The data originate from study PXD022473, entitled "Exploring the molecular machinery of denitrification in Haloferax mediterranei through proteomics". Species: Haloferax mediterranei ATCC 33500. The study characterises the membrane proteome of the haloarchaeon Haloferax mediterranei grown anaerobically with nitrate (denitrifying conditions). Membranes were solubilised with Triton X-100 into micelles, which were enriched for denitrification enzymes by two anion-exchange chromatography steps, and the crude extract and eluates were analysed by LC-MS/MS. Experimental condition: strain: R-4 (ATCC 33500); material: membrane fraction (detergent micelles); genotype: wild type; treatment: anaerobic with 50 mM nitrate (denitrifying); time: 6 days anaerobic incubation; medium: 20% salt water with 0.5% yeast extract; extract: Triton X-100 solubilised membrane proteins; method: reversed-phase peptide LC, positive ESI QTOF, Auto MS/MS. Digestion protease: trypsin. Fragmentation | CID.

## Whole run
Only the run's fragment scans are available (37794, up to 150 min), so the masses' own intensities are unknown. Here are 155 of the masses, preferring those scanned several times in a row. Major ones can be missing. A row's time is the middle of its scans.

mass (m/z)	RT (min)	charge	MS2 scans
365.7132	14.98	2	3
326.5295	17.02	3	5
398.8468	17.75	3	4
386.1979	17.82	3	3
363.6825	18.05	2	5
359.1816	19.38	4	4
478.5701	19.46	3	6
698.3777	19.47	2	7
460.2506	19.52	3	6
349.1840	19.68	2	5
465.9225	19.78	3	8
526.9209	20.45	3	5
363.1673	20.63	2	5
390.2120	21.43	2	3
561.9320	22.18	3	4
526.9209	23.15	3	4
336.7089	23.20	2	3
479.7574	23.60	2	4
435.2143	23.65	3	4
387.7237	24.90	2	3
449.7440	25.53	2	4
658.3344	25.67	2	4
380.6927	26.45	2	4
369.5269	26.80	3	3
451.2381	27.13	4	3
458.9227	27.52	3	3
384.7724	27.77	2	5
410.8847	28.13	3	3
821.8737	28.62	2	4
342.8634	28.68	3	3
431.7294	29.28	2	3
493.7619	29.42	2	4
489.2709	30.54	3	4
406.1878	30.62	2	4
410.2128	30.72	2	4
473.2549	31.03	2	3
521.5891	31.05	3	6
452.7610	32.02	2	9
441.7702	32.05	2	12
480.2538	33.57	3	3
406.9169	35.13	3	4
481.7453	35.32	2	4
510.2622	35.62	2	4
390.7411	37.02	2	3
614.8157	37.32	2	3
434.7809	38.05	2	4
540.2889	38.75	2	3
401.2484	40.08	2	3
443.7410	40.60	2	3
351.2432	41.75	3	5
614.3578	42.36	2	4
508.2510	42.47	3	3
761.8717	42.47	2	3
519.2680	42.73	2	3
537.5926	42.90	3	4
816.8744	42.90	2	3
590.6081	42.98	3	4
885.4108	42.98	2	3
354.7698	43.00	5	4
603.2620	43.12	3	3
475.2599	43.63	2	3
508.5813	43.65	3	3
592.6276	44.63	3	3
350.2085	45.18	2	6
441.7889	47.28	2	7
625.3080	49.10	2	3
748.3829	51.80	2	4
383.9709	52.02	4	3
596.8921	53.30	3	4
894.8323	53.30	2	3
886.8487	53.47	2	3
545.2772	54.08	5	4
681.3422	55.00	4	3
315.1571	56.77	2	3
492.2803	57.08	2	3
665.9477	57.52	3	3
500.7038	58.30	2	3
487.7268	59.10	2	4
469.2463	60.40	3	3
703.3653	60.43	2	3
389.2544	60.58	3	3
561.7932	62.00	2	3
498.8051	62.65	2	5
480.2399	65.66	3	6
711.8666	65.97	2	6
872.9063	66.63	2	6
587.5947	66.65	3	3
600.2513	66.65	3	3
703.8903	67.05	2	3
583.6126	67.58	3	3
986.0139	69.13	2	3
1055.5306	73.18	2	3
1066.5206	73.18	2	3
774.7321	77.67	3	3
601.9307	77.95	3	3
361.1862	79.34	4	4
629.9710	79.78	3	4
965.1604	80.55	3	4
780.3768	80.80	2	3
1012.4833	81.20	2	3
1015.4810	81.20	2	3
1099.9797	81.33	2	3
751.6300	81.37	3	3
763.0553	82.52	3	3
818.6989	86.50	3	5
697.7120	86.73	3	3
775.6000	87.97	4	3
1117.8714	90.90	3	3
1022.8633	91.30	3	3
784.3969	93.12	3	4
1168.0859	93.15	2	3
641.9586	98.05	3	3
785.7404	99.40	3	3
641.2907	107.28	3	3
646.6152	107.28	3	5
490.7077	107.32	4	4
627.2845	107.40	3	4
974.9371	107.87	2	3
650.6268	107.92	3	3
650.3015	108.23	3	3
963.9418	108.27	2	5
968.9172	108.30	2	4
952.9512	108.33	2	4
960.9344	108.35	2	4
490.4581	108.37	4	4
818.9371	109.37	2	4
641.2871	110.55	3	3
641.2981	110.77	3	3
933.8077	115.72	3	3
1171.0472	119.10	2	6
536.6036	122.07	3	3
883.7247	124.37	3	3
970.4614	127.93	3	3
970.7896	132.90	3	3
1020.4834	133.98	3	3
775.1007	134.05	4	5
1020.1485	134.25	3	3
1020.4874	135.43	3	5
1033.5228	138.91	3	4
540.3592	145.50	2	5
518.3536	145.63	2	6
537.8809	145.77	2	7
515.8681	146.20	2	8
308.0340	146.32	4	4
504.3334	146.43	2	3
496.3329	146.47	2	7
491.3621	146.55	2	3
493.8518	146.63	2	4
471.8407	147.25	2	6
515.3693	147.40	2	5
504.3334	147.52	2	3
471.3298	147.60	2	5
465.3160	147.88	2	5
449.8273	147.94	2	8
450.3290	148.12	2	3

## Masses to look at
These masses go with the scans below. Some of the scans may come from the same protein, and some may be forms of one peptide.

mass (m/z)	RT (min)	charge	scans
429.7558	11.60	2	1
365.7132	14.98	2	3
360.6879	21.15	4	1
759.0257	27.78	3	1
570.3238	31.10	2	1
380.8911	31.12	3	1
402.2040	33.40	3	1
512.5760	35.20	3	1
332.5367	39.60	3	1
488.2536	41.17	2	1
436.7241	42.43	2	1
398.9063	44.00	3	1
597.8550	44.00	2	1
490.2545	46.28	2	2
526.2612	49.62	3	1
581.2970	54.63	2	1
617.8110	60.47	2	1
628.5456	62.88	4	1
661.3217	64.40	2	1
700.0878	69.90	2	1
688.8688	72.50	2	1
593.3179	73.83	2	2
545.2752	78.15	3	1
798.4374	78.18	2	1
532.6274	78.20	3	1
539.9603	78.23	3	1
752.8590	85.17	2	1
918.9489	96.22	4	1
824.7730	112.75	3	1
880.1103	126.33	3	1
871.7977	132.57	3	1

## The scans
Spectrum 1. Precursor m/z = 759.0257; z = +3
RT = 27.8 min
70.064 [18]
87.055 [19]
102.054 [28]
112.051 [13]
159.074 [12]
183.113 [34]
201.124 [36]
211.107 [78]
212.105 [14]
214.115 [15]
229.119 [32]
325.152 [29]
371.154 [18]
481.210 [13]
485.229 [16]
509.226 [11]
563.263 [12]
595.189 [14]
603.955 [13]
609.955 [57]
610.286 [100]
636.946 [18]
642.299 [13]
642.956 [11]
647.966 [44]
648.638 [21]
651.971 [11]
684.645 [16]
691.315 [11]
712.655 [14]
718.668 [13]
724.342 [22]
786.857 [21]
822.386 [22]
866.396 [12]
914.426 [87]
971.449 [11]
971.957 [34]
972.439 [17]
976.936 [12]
Ions assigned: none
Putative peptide: unidentified

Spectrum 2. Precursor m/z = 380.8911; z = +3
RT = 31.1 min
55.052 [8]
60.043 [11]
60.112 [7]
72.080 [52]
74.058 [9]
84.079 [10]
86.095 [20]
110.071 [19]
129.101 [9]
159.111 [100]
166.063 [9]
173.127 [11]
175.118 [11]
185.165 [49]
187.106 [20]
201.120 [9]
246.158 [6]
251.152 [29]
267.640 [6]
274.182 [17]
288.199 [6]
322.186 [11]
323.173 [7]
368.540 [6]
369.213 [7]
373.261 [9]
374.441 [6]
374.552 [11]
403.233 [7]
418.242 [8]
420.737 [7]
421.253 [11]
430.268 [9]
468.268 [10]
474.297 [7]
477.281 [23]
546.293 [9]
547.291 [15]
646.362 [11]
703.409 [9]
Ions assigned:
| m/z | ion |
|---|---|
| 175.118 | y1 |
| 274.182 | y2 |
| 373.261 | y3 |
| 474.297 | y4 |
| 703.409 | y7 |
| 420.737 | y8++ |
| 477.281 | y9++ |
| 187.106 | b2 |
| 468.268 | y9-H2O++ |
| 547.291 | b6-H2O |
| 60.043 | a1 |
| 159.111 | a2 |
| 374.552 | p-H2O+++ |
| 251.152 | int LH |
| 322.186 | int LHA |
| 421.253 | int VLHA |
| 72.080 | immonium V |
| 86.095 | immonium L/I |
| 110.071 | immonium H |
Putative peptide: SVLHAGTTVVR at M+1 (confidence 99%)
Protein: Ca2+-transporting ATPase (BM92_04550, M0J568)

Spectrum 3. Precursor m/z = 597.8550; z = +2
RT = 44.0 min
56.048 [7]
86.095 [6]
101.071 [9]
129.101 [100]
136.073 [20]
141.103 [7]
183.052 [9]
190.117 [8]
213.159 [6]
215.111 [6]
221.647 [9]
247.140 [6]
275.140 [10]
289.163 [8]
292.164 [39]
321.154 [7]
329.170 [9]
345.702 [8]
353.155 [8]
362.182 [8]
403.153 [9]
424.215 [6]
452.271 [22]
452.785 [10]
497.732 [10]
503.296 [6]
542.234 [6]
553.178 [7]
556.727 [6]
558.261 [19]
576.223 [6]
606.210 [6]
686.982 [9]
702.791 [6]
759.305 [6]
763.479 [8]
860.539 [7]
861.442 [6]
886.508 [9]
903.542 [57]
Ions assigned: none
Putative peptide: none found

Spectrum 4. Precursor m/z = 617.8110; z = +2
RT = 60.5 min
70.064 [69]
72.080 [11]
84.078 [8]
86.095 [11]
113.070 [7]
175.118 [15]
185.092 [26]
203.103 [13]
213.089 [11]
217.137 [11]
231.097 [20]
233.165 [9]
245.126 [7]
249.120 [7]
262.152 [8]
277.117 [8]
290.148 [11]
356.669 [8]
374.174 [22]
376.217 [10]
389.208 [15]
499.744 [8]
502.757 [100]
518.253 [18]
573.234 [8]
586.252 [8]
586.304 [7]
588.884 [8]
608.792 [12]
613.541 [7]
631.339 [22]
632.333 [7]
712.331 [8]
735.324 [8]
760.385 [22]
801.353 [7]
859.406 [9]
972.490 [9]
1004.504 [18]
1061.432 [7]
Ions assigned:
| m/z | ion |
|---|---|
| 175.118 | y1 |
| 290.148 | y2 |
| 389.208 | y3 |
| 518.253 | y4 |
| 631.339 | y5 |
| 760.385 | y6 |
| 1004.504 | y8 |
| 502.757 | y8++ |
| 231.097 | b2 |
| 213.089 | b2-H2O |
| 586.252 | b5-H2O |
| 203.103 | a2 |
| 608.792 | p-H2O++ |
| 245.126 | int PF |
| 277.117 | int FE |
| 70.064 | immonium P |
| 72.080 | immonium V |
| 86.095 | immonium L/I |
Putative peptide: ETPFEIEVDR (confidence 90%)
Protein: Ca2+-transporting ATPase (BM92_04550, M0J568)

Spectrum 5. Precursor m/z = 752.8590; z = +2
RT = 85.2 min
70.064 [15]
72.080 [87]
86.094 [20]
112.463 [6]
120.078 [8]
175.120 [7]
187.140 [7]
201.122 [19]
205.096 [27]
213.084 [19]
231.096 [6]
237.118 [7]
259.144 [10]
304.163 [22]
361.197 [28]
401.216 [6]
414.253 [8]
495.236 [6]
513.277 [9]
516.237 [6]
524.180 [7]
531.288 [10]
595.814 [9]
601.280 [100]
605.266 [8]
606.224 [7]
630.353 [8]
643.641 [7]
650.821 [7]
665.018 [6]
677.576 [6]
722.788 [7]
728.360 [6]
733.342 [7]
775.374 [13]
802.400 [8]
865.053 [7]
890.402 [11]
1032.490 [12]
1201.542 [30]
Ions assigned:
| m/z | ion |
|---|---|
| 175.120 | y1 |
| 361.197 | y2 |
| 605.266 | y4 |
| 775.374 | y6 |
| 890.402 | y7 |
| 495.236 | y8++ |
| 1201.542 | y10 |
| 601.280 | y10++ |
| 650.821 | y11++ |
| 205.096 | b2 |
| 304.163 | b3 |
| 401.216 | b4 |
| 516.237 | b5 |
| 70.064 | immonium P |
| 72.080 | immonium V |
| 86.094 | immonium L/I |
| 120.078 | immonium F |
Putative peptide: FGVPDVDGLEDWR (confidence 99%)
Protein: Arylsulfatase (aslA, I3R4Y1)

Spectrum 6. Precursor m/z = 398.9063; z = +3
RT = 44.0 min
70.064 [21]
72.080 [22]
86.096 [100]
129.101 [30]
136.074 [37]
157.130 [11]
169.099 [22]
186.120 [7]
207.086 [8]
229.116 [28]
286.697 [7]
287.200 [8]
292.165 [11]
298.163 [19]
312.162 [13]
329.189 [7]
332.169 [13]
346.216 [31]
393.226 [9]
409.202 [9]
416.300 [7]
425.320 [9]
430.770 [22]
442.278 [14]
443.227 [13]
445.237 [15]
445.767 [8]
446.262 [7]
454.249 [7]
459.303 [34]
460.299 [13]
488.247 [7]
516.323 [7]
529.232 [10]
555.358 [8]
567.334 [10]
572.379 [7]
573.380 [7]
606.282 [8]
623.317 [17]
Ions assigned:
| m/z | ion |
|---|---|
| 346.216 | y2 |
| 459.303 | y3 |
| 286.697 | y4++ |
| 516.323 | y8++ |
| 292.165 | b2 |
| 623.317 | b5 |
| 312.162 | b5++ |
| 329.189 | y2-NH3 |
| 442.278 | y3-NH3 |
| 555.358 | y4-NH3 |
| 443.227 | b4-NH3 |
| 393.226 | p-NH3+++ |
| 70.064 | immonium P |
| 86.096 | immonium L/I |
| 136.074 | immonium Y |
Putative peptide: YKPAYLLK[Carbamyl]R (confidence 90%)
Protein: 3-hydroxyacyl-CoA dehydrogenase (hbd1, I3R4Q6)

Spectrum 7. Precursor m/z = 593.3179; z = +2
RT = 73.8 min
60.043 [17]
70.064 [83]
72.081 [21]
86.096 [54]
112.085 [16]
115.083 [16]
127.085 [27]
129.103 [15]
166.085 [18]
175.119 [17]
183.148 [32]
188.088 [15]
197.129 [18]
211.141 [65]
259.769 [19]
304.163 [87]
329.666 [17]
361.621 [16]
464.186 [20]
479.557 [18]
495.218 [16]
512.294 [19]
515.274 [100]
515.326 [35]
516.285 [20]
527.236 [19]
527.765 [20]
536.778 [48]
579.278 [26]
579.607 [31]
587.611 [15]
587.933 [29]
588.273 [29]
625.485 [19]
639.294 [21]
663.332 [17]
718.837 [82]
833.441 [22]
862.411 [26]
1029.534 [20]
Ions assigned:
| m/z | ion |
|---|---|
| 175.119 | y1 |
| 304.163 | y2 |
| 862.411 | y7 |
| 536.778 | y9++ |
| 329.666 | y6-H2O++ |
| 183.148 | a2 |
| 60.043 | immonium S |
| 70.064 | immonium P |
| 86.096 | immonium L/I |
Putative peptide: LPIWSLGDER (confidence 99%)
Protein: ATP-binding cassette domain-containing protein (livF-3, I3R5M4)

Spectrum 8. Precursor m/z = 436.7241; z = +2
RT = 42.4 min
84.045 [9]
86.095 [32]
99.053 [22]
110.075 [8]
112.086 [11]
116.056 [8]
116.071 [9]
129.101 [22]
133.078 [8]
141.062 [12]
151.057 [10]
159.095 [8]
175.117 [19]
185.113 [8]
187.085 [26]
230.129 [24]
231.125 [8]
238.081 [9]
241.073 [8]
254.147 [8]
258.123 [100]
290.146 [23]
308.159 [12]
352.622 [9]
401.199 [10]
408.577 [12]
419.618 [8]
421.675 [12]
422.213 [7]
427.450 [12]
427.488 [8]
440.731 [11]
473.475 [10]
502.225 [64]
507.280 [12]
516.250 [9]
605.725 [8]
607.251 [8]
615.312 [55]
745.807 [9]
Ions assigned:
| m/z | ion |
|---|---|
| 175.117 | y1 |
| 290.146 | y2 |
| 502.225 | y4 |
| 615.312 | y5 |
| 308.159 | y5++ |
| 401.199 | y6++ |
| 258.123 | b2 |
| 230.129 | a2 |
| 86.095 | immonium L/I |
| 112.086 | immonium R-NH3 |
| 159.095 | immonium W |
Putative peptide: AWLPDDR (confidence 90%)
Protein: Ca2+-transporting ATPase (BM92_04550, M0J568)

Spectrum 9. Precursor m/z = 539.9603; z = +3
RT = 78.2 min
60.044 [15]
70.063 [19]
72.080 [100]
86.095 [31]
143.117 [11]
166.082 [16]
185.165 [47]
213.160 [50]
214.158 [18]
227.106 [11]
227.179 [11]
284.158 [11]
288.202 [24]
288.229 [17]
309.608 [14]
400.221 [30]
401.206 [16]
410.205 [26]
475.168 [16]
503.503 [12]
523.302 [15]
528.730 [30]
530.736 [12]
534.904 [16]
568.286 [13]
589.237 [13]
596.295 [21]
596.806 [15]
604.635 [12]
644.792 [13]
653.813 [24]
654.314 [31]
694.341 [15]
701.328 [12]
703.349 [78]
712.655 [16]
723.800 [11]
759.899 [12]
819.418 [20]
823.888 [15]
Ions assigned: none
Putative peptide: no confident match

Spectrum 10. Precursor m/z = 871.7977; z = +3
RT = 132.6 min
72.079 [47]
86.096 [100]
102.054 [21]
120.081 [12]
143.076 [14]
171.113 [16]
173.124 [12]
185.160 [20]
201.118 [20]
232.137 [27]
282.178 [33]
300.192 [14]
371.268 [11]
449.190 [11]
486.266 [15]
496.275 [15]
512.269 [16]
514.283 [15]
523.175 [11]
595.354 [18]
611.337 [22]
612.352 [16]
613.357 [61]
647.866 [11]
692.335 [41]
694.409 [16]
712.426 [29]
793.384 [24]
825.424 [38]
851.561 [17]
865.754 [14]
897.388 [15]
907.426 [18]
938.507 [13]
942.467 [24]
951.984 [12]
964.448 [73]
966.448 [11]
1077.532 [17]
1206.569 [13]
Ions assigned:
| m/z | ion |
|---|---|
| 232.137 | y2 |
| 692.335 | y6 |
| 793.384 | y7 |
| 907.426 | y8 |
| 964.448 | y9 |
| 1077.532 | y10 |
| 1206.569 | y11 |
| 300.192 | b3 |
| 514.283 | b5 |
| 613.357 | b6 |
| 712.426 | b7 |
| 282.178 | b3-H2O |
| 496.275 | b5-H2O |
| 694.409 | b7-H2O |
| 171.113 | int LG |
| 512.269 | int PTIAE |
| 72.079 | immonium V |
| 86.096 | immonium L/I |
| 102.054 | immonium E |
| 120.081 | immonium F |
Putative peptide: VSLVDVVPTIAEALELGNTPEFSGR (confidence 90%)
Protein: Arylsulfatase (aslA, I3R4Y1)

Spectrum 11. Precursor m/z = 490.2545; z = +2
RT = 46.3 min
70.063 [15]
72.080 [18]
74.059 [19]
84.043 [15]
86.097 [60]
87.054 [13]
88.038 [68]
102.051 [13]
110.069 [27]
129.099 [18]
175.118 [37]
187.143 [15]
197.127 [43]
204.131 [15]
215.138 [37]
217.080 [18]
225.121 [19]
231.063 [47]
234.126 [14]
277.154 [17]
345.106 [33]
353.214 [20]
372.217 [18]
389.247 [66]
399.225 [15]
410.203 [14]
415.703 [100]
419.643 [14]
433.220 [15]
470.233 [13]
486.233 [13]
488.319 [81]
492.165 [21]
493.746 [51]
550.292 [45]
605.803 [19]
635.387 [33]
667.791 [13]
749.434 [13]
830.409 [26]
Ions assigned:
| m/z | ion |
|---|---|
| 175.118 | y1 |
| 389.247 | y3 |
| 488.319 | y4 |
| 635.387 | y5 |
| 749.434 | y6 |
| 231.063 | b2 |
| 345.106 | b3 |
| 492.165 | b4 |
| 372.217 | y3-NH3 |
| 88.038 | a1 |
| 187.143 | int TI-CO |
| 197.127 | int TI-H2O |
| 215.138 | int TI |
| 72.080 | immonium V |
| 74.059 | immonium T |
| 86.097 | immonium L/I |
| 87.054 | immonium N |
Putative peptide: DDNFVTIR (confidence 90%)
Protein: Ca2+-transporting ATPase (BM92_04550, M0J568)

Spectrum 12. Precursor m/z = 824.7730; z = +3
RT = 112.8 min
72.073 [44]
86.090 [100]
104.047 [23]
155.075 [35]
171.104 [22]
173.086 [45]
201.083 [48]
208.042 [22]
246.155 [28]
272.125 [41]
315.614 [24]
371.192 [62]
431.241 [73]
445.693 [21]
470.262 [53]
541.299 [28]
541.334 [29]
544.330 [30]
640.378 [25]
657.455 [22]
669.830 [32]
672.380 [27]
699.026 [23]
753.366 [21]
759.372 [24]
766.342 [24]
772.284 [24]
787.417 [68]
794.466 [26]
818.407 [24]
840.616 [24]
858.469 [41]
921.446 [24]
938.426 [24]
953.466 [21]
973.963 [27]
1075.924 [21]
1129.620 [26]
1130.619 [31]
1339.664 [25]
Ions assigned:
| m/z | ion |
|---|---|
| 246.155 | y2 |
| 431.241 | y4 |
| 544.330 | y5 |
| 672.380 | y6 |
| 787.417 | y7 |
| 201.083 | b2 |
| 272.125 | b3 |
| 371.192 | b4 |
| 470.262 | b5 |
| 640.378 | b7 |
Putative peptide: AEAVVVATAMGTELGTIADQLGQAR (confidence 90%)
Protein: Ca2+-transporting ATPase (BM92_04550, M0J568)

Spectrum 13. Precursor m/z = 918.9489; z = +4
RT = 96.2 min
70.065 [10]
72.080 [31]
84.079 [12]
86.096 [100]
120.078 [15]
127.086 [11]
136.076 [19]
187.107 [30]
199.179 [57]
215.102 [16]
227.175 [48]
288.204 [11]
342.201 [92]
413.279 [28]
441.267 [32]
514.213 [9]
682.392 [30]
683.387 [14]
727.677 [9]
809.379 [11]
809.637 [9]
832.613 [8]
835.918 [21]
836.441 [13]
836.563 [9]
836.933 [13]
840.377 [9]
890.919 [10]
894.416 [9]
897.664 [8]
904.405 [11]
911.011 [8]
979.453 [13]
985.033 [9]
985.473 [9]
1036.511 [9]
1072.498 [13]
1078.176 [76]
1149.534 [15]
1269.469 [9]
Ions assigned:
| m/z | ion |
|---|---|
| 288.204 | y2 |
| 682.392 | y6 |
| 835.918 | y15++ |
| 979.453 | y18++ |
| 1078.176 | y29+++ |
| 1149.534 | y31+++ |
| 227.175 | b2 |
| 342.201 | b3 |
| 441.267 | b4 |
| 894.416 | y8-H2O |
| 199.179 | a2 |
| 187.107 | int DV-CO |
| 215.102 | int DV |
| 514.213 | int PETGE |
| 70.065 | immonium P |
| 72.080 | immonium V |
| 84.079 | immonium K-NH3 |
| 86.096 | immonium L/I |
| 120.078 | immonium F |
Putative peptide: LIDVPETGETVWFDLGDDPGEKHPLDDPPAELR (confidence 60%)
Protein: Arylsulfatase (aslA, I3R4Y1), if the peptide is right

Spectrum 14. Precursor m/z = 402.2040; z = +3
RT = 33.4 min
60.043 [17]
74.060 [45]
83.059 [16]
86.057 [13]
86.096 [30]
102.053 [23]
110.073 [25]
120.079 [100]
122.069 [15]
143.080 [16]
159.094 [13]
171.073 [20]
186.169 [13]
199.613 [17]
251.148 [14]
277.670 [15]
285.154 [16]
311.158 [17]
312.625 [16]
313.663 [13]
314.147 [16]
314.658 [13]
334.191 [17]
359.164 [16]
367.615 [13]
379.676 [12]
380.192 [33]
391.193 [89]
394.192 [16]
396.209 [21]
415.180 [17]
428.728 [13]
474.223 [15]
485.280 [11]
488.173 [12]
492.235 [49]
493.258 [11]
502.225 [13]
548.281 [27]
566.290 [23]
Ions assigned:
| m/z | ion |
|---|---|
| 391.193 | y3 |
| 492.235 | y4 |
| 251.148 | b2 |
| 380.192 | b3 |
| 566.290 | b5 |
| 474.223 | y4-H2O |
| 548.281 | b5-H2O |
| 60.043 | immonium S |
| 74.060 | immonium T |
| 86.096 | immonium L/I |
| 102.053 | immonium E |
| 110.073 | immonium H |
| 120.079 | immonium F |
Putative peptide: LHEVSFTSER (confidence 98%)
Protein: Ca2+-transporting ATPase (BM92_04550, M0J568)

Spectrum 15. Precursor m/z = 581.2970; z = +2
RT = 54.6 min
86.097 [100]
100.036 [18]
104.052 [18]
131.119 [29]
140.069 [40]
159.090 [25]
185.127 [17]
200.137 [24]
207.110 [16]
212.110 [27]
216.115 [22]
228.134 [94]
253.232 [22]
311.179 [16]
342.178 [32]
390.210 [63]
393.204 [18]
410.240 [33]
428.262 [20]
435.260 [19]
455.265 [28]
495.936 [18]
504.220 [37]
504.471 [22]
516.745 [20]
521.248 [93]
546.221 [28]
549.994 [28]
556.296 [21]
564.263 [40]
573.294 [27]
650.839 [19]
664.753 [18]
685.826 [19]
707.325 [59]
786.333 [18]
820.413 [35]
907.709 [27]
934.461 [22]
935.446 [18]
Ions assigned:
| m/z | ion |
|---|---|
| 390.210 | y3 |
| 521.248 | y4 |
| 707.325 | y5 |
| 820.413 | y6 |
| 934.461 | y7 |
| 228.134 | b2 |
| 342.178 | b3 |
| 455.265 | b4 |
| 504.220 | y4-NH3 |
| 200.137 | a2 |
| 86.097 | immonium L/I |
| 104.052 | immonium M |
| 159.090 | immonium W |
Putative peptide: LNNLWMNTR (confidence 99%)
Protein: Arylsulfatase (aslA, I3R4Y1)

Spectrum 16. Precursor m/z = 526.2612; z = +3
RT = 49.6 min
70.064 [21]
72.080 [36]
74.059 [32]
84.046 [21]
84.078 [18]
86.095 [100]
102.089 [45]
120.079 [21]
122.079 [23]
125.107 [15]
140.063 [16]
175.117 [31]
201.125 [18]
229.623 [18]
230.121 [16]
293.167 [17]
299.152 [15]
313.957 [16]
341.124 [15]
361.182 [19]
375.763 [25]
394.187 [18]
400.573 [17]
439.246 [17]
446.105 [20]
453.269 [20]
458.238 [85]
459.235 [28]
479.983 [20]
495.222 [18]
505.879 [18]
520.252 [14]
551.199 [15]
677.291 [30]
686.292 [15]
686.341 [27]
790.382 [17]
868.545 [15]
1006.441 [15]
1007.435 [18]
Ions assigned:
| m/z | ion |
|---|---|
| 175.117 | y1 |
| 361.182 | y3 |
| 458.238 | y4 |
| 229.623 | y4++ |
| 686.341 | y6 |
| 677.291 | b5 |
| 790.382 | b6 |
| 1006.441 | b8 |
| 495.222 | b8-NH3++ |
| 520.252 | p-H2O+++ |
| 70.064 | immonium P |
| 74.059 | immonium T |
| 84.046 | immonium E-H2O |
| 86.095 | immonium L/I |
| 120.079 | immonium F |
Putative peptide: FRDEELTDLPADR (confidence 99%)
Protein: ATP-binding cassette domain-containing protein (livF-3, I3R5M4)

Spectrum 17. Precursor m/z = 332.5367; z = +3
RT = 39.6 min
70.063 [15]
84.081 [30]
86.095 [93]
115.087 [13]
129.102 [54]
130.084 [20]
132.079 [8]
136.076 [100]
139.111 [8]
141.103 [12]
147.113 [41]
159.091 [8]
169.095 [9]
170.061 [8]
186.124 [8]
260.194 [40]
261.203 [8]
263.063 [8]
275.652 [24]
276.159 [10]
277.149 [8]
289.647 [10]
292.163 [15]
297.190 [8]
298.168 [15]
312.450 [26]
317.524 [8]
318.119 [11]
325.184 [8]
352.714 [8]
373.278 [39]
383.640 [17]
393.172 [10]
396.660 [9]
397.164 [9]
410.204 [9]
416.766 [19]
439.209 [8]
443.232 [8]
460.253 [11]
Against scan 6, this peptide measures about 199.11 Da lighter. Recurring here: scan 6's b2. Shifted by that mass, divided by the ion's charge: scan 6's y3 to 260.194 (y2 here), y8++ to 416.766 (y7++ here).
Ions assigned:
| m/z | ion |
|---|---|
| 147.113 | y1 |
| 260.194 | y2 |
| 373.278 | y3 |
| 352.714 | y6++ |
| 416.766 | y7++ |
| 292.163 | b2 |
| 460.253 | b4 |
| 129.102 | y1-H2O |
| 130.084 | y1-NH3 |
| 443.232 | b4-NH3 |
| 141.103 | int PA-CO |
| 169.095 | int PA |
| 297.190 | int KPA |
| 70.063 | immonium P |
| 84.081 | immonium K-NH3 |
| 86.095 | immonium L/I |
| 136.076 | immonium Y |
Putative peptide: YKPAYLLK (confidence 99%)
Protein: 3-hydroxyacyl-CoA dehydrogenase (hbd1, I3R4Q6)

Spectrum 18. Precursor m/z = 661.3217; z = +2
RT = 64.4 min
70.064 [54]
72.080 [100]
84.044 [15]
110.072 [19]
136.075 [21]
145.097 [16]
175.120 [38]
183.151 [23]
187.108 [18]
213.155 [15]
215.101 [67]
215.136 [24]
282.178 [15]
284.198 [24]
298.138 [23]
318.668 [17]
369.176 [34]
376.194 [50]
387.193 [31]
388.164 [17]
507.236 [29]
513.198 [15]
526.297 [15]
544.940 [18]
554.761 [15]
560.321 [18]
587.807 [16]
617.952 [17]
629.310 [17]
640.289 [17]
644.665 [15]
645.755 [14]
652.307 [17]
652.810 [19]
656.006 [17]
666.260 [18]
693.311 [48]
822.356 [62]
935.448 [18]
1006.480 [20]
Ions assigned:
| m/z | ion |
|---|---|
| 175.120 | y1 |
| 376.194 | y3 |
| 507.236 | y4 |
| 693.311 | y5 |
| 822.356 | y6 |
| 935.448 | y7 |
| 1006.480 | y8 |
| 215.101 | b2 |
| 387.193 | b4 |
| 629.310 | b6 |
| 298.138 | b3-H2O |
| 369.176 | b4-H2O |
| 187.108 | a2 |
| 652.307 | p-H2O++ |
| 652.810 | p-NH3++ |
| 72.080 | immonium V |
| 84.044 | immonium E-H2O |
Putative peptide: VDTALEWMSNR (confidence 90%)
Protein: Arylsulfatase (aslA, I3R4Y1)

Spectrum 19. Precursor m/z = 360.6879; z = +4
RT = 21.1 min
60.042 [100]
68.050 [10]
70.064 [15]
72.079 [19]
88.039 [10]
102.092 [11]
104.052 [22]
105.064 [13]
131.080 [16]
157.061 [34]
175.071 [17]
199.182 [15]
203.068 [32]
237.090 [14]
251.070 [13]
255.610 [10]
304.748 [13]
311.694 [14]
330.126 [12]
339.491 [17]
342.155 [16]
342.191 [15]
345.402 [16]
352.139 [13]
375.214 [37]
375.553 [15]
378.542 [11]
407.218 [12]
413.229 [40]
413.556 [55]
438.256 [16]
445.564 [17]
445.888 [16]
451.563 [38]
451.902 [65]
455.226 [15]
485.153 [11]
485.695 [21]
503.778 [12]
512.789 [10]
Ions assigned:
| m/z | ion |
|---|---|
| 311.694 | y5++ |
| 413.229 | y10+++ |
| 451.563 | y11+++ |
| 203.068 | b2 |
| 438.256 | y7-NH3++ |
| 503.778 | y8-NH3++ |
| 175.071 | a2 |
| 70.064 | immonium P |
| 72.079 | immonium V |
| 88.039 | immonium D |
| 104.052 | immonium M |
Putative peptide: SDDVMNRPPRPR (confidence 90%)
Protein: Ca2+-transporting ATPase (BM92_04550, M0J568)

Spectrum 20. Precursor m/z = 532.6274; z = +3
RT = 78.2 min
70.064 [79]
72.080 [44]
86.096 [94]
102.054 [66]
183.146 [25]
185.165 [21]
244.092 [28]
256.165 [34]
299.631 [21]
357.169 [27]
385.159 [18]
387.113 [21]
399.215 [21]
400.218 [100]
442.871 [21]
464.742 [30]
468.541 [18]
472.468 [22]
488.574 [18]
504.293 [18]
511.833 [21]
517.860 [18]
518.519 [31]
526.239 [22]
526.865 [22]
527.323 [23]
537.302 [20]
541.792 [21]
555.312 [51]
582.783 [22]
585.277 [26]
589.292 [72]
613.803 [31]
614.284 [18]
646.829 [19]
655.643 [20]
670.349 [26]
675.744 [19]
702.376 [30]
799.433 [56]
Ions assigned:
| m/z | ion |
|---|---|
| 589.292 | y5 |
| 702.376 | y6 |
| 799.433 | y7 |
| 400.218 | y7++ |
| 464.742 | y8++ |
| 555.312 | b6 |
| 537.302 | b6-H2O |
| 185.165 | a2 |
| 244.092 | int DGA |
| 70.064 | immonium P |
| 72.080 | immonium V |
| 86.096 | immonium L/I |
| 102.054 | immonium E |
Putative peptide: VLVDGAIEPLGDELR (confidence 90%)
Protein: Ca2+-transporting ATPase (BM92_04550, M0J568)

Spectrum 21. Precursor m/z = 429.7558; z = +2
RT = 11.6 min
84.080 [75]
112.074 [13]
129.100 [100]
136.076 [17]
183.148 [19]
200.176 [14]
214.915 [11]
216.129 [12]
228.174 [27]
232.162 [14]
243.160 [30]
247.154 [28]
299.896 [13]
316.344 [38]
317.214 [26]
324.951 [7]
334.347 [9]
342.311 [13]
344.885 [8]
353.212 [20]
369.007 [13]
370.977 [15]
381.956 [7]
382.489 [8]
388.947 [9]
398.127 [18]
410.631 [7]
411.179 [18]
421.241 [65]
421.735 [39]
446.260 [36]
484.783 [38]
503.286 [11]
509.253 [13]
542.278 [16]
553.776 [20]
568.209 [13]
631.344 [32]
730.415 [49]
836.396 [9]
Ions assigned:
| m/z | ion |
|---|---|
| 317.214 | y3 |
| 631.344 | y7 |
| 730.415 | y8 |
| 228.174 | b2 |
| 353.212 | b4-NH3 |
| 200.176 | a2 |
| 421.241 | p-NH3++ |
| 84.080 | immonium K-NH3 |
Putative peptide: KVAAGDLGK (confidence 90%)
Protein: 3-hydroxyacyl-CoA dehydrogenase (hbd1, I3R4Q6)

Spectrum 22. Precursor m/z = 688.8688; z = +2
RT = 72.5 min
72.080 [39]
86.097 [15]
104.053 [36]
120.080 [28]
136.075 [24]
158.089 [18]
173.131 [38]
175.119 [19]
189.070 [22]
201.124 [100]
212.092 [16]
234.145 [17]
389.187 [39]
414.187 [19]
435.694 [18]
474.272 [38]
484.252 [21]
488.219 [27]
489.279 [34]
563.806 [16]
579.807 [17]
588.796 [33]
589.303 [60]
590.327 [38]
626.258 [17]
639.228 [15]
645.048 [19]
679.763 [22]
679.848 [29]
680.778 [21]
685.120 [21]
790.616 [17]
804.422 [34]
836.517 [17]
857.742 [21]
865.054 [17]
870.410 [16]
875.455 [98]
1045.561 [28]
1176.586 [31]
Ions assigned:
| m/z | ion |
|---|---|
| 175.119 | y1 |
| 489.279 | y5 |
| 590.327 | y6 |
| 804.422 | y8 |
| 875.455 | y9 |
| 1045.561 | y11 |
| 1176.586 | y12 |
| 588.796 | y12++ |
| 201.124 | b2 |
| 389.187 | b4 |
| 579.807 | y12-H2O++ |
| 484.252 | b5-H2O |
| 173.131 | a2 |
| 679.848 | p-H2O++ |
| 189.070 | int MG |
| 72.080 | immonium V |
| 86.097 | immonium L/I |
| 104.053 | immonium M |
Putative peptide: SIMGLADVTGGSIR (confidence 99%)
Protein: ATP-binding cassette domain-containing protein (livF-3, I3R5M4)

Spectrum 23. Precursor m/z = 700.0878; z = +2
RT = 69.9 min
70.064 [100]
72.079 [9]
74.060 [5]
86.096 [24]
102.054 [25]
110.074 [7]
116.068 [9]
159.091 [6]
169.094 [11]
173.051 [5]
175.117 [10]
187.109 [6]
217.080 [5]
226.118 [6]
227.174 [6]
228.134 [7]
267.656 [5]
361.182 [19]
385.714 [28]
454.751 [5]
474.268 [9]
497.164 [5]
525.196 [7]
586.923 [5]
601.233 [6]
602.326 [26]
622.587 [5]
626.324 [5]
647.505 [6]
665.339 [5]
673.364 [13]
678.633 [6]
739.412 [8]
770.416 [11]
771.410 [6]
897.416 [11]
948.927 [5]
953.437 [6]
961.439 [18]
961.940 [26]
Ions assigned: none
Putative peptide: unidentified

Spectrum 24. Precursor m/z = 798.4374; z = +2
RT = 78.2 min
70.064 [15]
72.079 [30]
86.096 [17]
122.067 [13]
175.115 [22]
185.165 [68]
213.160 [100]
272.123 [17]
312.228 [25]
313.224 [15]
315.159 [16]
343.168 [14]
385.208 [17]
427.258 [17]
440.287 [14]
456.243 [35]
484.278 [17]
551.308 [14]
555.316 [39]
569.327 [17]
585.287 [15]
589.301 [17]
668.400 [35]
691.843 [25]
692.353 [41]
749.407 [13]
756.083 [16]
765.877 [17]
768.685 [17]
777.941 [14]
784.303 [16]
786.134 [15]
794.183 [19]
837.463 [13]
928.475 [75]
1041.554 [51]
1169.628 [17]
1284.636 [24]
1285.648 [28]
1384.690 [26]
Ions assigned:
| m/z | ion |
|---|---|
| 589.301 | y5 |
| 928.475 | y8 |
| 1041.554 | y9 |
| 1169.628 | y11 |
| 1284.636 | y12 |
| 692.353 | y13++ |
| 213.160 | b2 |
| 312.228 | b3 |
| 427.258 | b4 |
| 484.278 | b5 |
| 555.316 | b6 |
| 668.400 | b7 |
| 185.165 | a2 |
| 272.123 | int VDG |
| 385.208 | int LVDG |
| 70.064 | immonium P |
| 72.079 | immonium V |
| 86.096 | immonium L/I |
| 1285.648 | y12 13C |
Putative peptide: VLVDGAIEPLGDELR (confidence 99%)
Protein: Ca2+-transporting ATPase (BM92_04550, M0J568)

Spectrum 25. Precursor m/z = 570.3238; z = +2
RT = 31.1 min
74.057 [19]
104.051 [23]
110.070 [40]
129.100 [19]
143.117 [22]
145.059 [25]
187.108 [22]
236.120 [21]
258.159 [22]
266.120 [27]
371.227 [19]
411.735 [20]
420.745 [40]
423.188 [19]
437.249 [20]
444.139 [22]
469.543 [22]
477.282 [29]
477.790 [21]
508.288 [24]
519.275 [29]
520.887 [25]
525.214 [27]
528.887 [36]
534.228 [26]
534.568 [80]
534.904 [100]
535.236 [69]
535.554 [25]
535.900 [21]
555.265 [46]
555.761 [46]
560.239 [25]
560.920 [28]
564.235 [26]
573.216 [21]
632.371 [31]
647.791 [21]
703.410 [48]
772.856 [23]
Ions assigned:
| m/z | ion |
|---|---|
| 632.371 | y6 |
| 703.410 | y7 |
| 420.745 | y8++ |
| 477.282 | y9++ |
| 187.108 | b2 |
| 437.249 | b4 |
| 508.288 | b5 |
| 411.735 | y8-H2O++ |
| 110.070 | immonium H |
Putative peptide: SVLHAGTTVVR (confidence 90%)
Protein: Ca2+-transporting ATPase (BM92_04550, M0J568)

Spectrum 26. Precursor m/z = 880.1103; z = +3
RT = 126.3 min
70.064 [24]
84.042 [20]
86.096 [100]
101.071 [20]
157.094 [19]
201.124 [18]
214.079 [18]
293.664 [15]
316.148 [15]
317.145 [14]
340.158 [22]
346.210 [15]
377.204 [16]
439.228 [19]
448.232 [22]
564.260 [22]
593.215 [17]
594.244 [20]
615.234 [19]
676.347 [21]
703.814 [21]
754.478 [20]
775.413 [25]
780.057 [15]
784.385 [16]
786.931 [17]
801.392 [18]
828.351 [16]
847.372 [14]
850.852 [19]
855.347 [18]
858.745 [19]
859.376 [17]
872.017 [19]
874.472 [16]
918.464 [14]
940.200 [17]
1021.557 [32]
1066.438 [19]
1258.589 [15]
Ions assigned:
| m/z | ion |
|---|---|
| 448.232 | y3 |
| 676.347 | y5 |
| 775.413 | y6 |
| 874.472 | y7 |
| 1021.557 | y8 |
| 786.931 | y13++ |
| 201.124 | b2 |
| 316.148 | b3 |
| 594.244 | b5 |
| 346.210 | int FVV |
| 439.228 | int PQNV |
| 70.064 | immonium P |
| 86.096 | immonium L/I |
| 101.071 | immonium Q |
Putative peptide: TVDYDTTVGNPQNVLFVVIDC[Carbamidomethyl]LR (confidence 90%)
Protein: Arylsulfatase (aslA, I3R4Y1)

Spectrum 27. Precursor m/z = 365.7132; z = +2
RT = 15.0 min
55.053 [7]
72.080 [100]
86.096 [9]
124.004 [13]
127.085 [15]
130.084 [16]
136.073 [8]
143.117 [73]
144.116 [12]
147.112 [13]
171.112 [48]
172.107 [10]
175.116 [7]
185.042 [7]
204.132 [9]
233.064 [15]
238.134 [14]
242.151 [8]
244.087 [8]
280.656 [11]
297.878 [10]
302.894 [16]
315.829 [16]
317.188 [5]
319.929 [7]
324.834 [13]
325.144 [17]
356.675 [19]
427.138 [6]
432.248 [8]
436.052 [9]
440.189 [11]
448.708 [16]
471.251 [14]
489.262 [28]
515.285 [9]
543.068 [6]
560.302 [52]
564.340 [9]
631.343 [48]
Ions assigned:
| m/z | ion |
|---|---|
| 147.112 | y1 |
| 204.132 | y2 |
| 432.248 | y4 |
| 489.262 | y5 |
| 560.302 | y6 |
| 280.656 | y6++ |
| 631.343 | y7 |
| 171.112 | b2 |
| 242.151 | b3 |
| 130.084 | y1-NH3 |
| 471.251 | y5-H2O |
| 143.117 | a2 |
| 72.080 | immonium V |
| 86.096 | immonium L/I |
Putative peptide: VAAGDLGK (confidence 90%)
Protein: 3-hydroxyacyl-CoA dehydrogenase (hbd1, I3R4Q6)

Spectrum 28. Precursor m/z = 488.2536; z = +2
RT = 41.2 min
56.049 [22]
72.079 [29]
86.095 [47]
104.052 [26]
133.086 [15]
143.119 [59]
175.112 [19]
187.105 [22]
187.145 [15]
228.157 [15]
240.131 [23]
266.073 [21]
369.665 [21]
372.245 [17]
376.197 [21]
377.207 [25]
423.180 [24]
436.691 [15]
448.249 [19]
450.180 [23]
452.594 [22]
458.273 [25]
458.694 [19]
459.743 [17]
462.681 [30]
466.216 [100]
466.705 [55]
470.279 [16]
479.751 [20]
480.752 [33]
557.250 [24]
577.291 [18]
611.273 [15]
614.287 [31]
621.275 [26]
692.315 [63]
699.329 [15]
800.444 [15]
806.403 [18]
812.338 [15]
Ions assigned:
| m/z | ion |
|---|---|
| 377.207 | y3 |
| 448.249 | y4 |
| 577.291 | y5 |
| 692.315 | y6 |
| 459.743 | y8++ |
| 143.119 | a2 |
| 479.751 | p-NH3++ |
| 86.095 | immonium L/I |
Putative peptide: GLLDEATTR (confidence 70%)
Protein: Class I SAM-dependent methyltransferase (HFX_1030, I3R3D6), if the peptide is right

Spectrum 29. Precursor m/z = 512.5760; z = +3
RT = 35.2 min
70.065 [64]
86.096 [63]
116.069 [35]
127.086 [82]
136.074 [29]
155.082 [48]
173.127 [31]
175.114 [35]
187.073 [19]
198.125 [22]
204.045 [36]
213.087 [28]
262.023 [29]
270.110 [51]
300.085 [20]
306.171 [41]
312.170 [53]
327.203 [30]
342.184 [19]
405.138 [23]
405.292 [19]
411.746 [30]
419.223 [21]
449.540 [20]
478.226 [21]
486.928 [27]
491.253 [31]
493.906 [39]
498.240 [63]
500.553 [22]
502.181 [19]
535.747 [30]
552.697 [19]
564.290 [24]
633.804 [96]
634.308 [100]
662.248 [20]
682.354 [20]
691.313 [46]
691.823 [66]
Ions assigned:
| m/z | ion |
|---|---|
| 498.240 | y4 |
| 306.171 | y5++ |
| 682.354 | y6 |
| 478.226 | y9++ |
| 535.747 | y10++ |
| 633.804 | y12++ |
| 691.313 | y13++ |
| 155.082 | b2 |
| 270.110 | b3 |
| 127.086 | a2 |
| 213.087 | int PD |
| 327.203 | int AALA |
| 70.065 | immonium P |
| 86.096 | immonium L/I |
| 634.308 | y12++ 13C |
Putative peptide: GPDPVDSDAALADHR (confidence 99%)
Protein: Ca2+-transporting ATPase (BM92_04550, M0J568)

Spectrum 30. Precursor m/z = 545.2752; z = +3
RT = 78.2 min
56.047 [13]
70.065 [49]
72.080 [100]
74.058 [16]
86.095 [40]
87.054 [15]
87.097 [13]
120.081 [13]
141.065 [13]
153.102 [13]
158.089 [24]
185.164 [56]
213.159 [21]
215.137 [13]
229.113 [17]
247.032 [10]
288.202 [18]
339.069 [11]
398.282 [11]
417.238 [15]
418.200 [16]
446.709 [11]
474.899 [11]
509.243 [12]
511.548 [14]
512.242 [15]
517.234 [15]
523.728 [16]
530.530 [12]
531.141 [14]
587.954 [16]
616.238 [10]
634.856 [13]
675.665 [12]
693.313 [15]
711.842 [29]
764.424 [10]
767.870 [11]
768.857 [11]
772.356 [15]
Ions assigned: none
Putative peptide: unknown

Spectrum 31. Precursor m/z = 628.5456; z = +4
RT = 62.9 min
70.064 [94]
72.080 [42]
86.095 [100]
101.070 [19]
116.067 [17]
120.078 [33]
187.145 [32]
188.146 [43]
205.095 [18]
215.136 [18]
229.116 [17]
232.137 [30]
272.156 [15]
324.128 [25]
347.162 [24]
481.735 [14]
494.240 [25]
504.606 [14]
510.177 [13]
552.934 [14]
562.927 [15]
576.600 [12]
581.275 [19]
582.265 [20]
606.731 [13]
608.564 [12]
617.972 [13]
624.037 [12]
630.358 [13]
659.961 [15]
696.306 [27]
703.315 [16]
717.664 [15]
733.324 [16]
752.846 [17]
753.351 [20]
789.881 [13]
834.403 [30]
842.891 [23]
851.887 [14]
Ions assigned:
| m/z | ion |
|---|---|
| 232.137 | y2 |
| 347.162 | y3 |
| 494.240 | y4 |
| 581.275 | y5 |
| 696.306 | y6 |
| 324.128 | b3 |
| 752.846 | b14++ |
| 851.887 | b16++ |
| 842.891 | b16-H2O++ |
| 624.037 | p-H2O++++ |
| 205.095 | int GF |
| 229.116 | int LD |
| 70.064 | immonium P |
| 72.080 | immonium V |
| 86.095 | immonium L/I |
| 753.351 | b14++ 13C |
Putative peptide: ADHVSGFGYDRPTTPTLDSFDGR (confidence 90%)
Protein: Arylsulfatase (aslA, I3R4Y1)

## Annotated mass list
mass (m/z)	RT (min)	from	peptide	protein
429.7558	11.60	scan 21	KVAAGDLGK	hbd1
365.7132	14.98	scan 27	VAAGDLGK	hbd1
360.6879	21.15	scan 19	SDDVMNRPPRPR	Ca2+-transporting ATPase (M0J568)
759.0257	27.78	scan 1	not assigned	-
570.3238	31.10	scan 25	SVLHAGTTVVR	Ca2+-transporting ATPase (M0J568)
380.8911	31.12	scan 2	SVLHAGTTVVR at M+1	Ca2+-transporting ATPase (M0J568)
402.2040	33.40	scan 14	LHEVSFTSER	Ca2+-transporting ATPase (M0J568)
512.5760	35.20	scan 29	GPDPVDSDAALADHR	Ca2+-transporting ATPase (M0J568)
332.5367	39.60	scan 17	YKPAYLLK	hbd1
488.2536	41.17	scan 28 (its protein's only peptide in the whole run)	GLLDEATTR (uncertain)	Class I SAM-dependent methyltransferase (I3R3D6), if the peptide is right (rests on one peptide)
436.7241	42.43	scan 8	AWLPDDR	Ca2+-transporting ATPase (M0J568)
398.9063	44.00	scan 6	YKPAYLLK[Carbamyl]R	hbd1
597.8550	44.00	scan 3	not assigned	-
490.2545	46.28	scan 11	DDNFVTIR	Ca2+-transporting ATPase (M0J568)
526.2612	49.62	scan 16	FRDEELTDLPADR	livF-3
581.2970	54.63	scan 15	LNNLWMNTR	aslA
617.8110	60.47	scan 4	ETPFEIEVDR	Ca2+-transporting ATPase (M0J568)
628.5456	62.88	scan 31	ADHVSGFGYDRPTTPTLDSFDGR	aslA
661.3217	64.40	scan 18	VDTALEWMSNR	aslA
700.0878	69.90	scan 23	not assigned	-
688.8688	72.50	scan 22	SIMGLADVTGGSIR	livF-3
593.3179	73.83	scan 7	LPIWSLGDER	livF-3
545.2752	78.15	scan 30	not assigned	-
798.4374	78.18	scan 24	VLVDGAIEPLGDELR	Ca2+-transporting ATPase (M0J568)
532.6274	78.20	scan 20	VLVDGAIEPLGDELR	Ca2+-transporting ATPase (M0J568)
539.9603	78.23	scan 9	not assigned	-
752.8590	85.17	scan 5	FGVPDVDGLEDWR	aslA
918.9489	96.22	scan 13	LIDVPETGETVWFDLGDDPGEKHPLDDPPAELR (uncertain)	aslA, if the peptide is right
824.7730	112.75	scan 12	AEAVVVATAMGTELGTIADQLGQAR	Ca2+-transporting ATPase (M0J568)
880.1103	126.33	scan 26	TVDYDTTVGNPQNVLFVVIDC[Carbamidomethyl]LR	aslA
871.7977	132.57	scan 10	VSLVDVVPTIAEALELGNTPEFSGR	aslA

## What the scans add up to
- Scans 2, 4, 8, 11, 12, 14, 19, 20, 24, 25 and 29: 9 peptides of Ca2+-transporting ATPase (BM92_04550, M0J568). These scans cover residues 210-235, 238-262, 265-274, 376-382, 451-460, 495-509, 689-696 and 776-787 of its 921 residues.
- Scans 5, 10, 15, 18, 26 and 31: 6 peptides of Arylsulfatase (aslA, I3R4Y1). These scans cover residues 10-18, 31-76, 173-183, 209-221 and 327-351 of its 449 residues. Scan 13 may belong here too.
- Scans 6, 17, 21 and 27: 4 peptides of 3-hydroxyacyl-CoA dehydrogenase (hbd1, I3R4Q6). These scans cover residues 259-276 of its 286 residues.
- Scans 7, 16 and 22: 3 peptides of ATP-binding cassette domain-containing protein (livF-3, I3R5M4). These scans cover residues 48-74 and 101-110 of its 241 residues.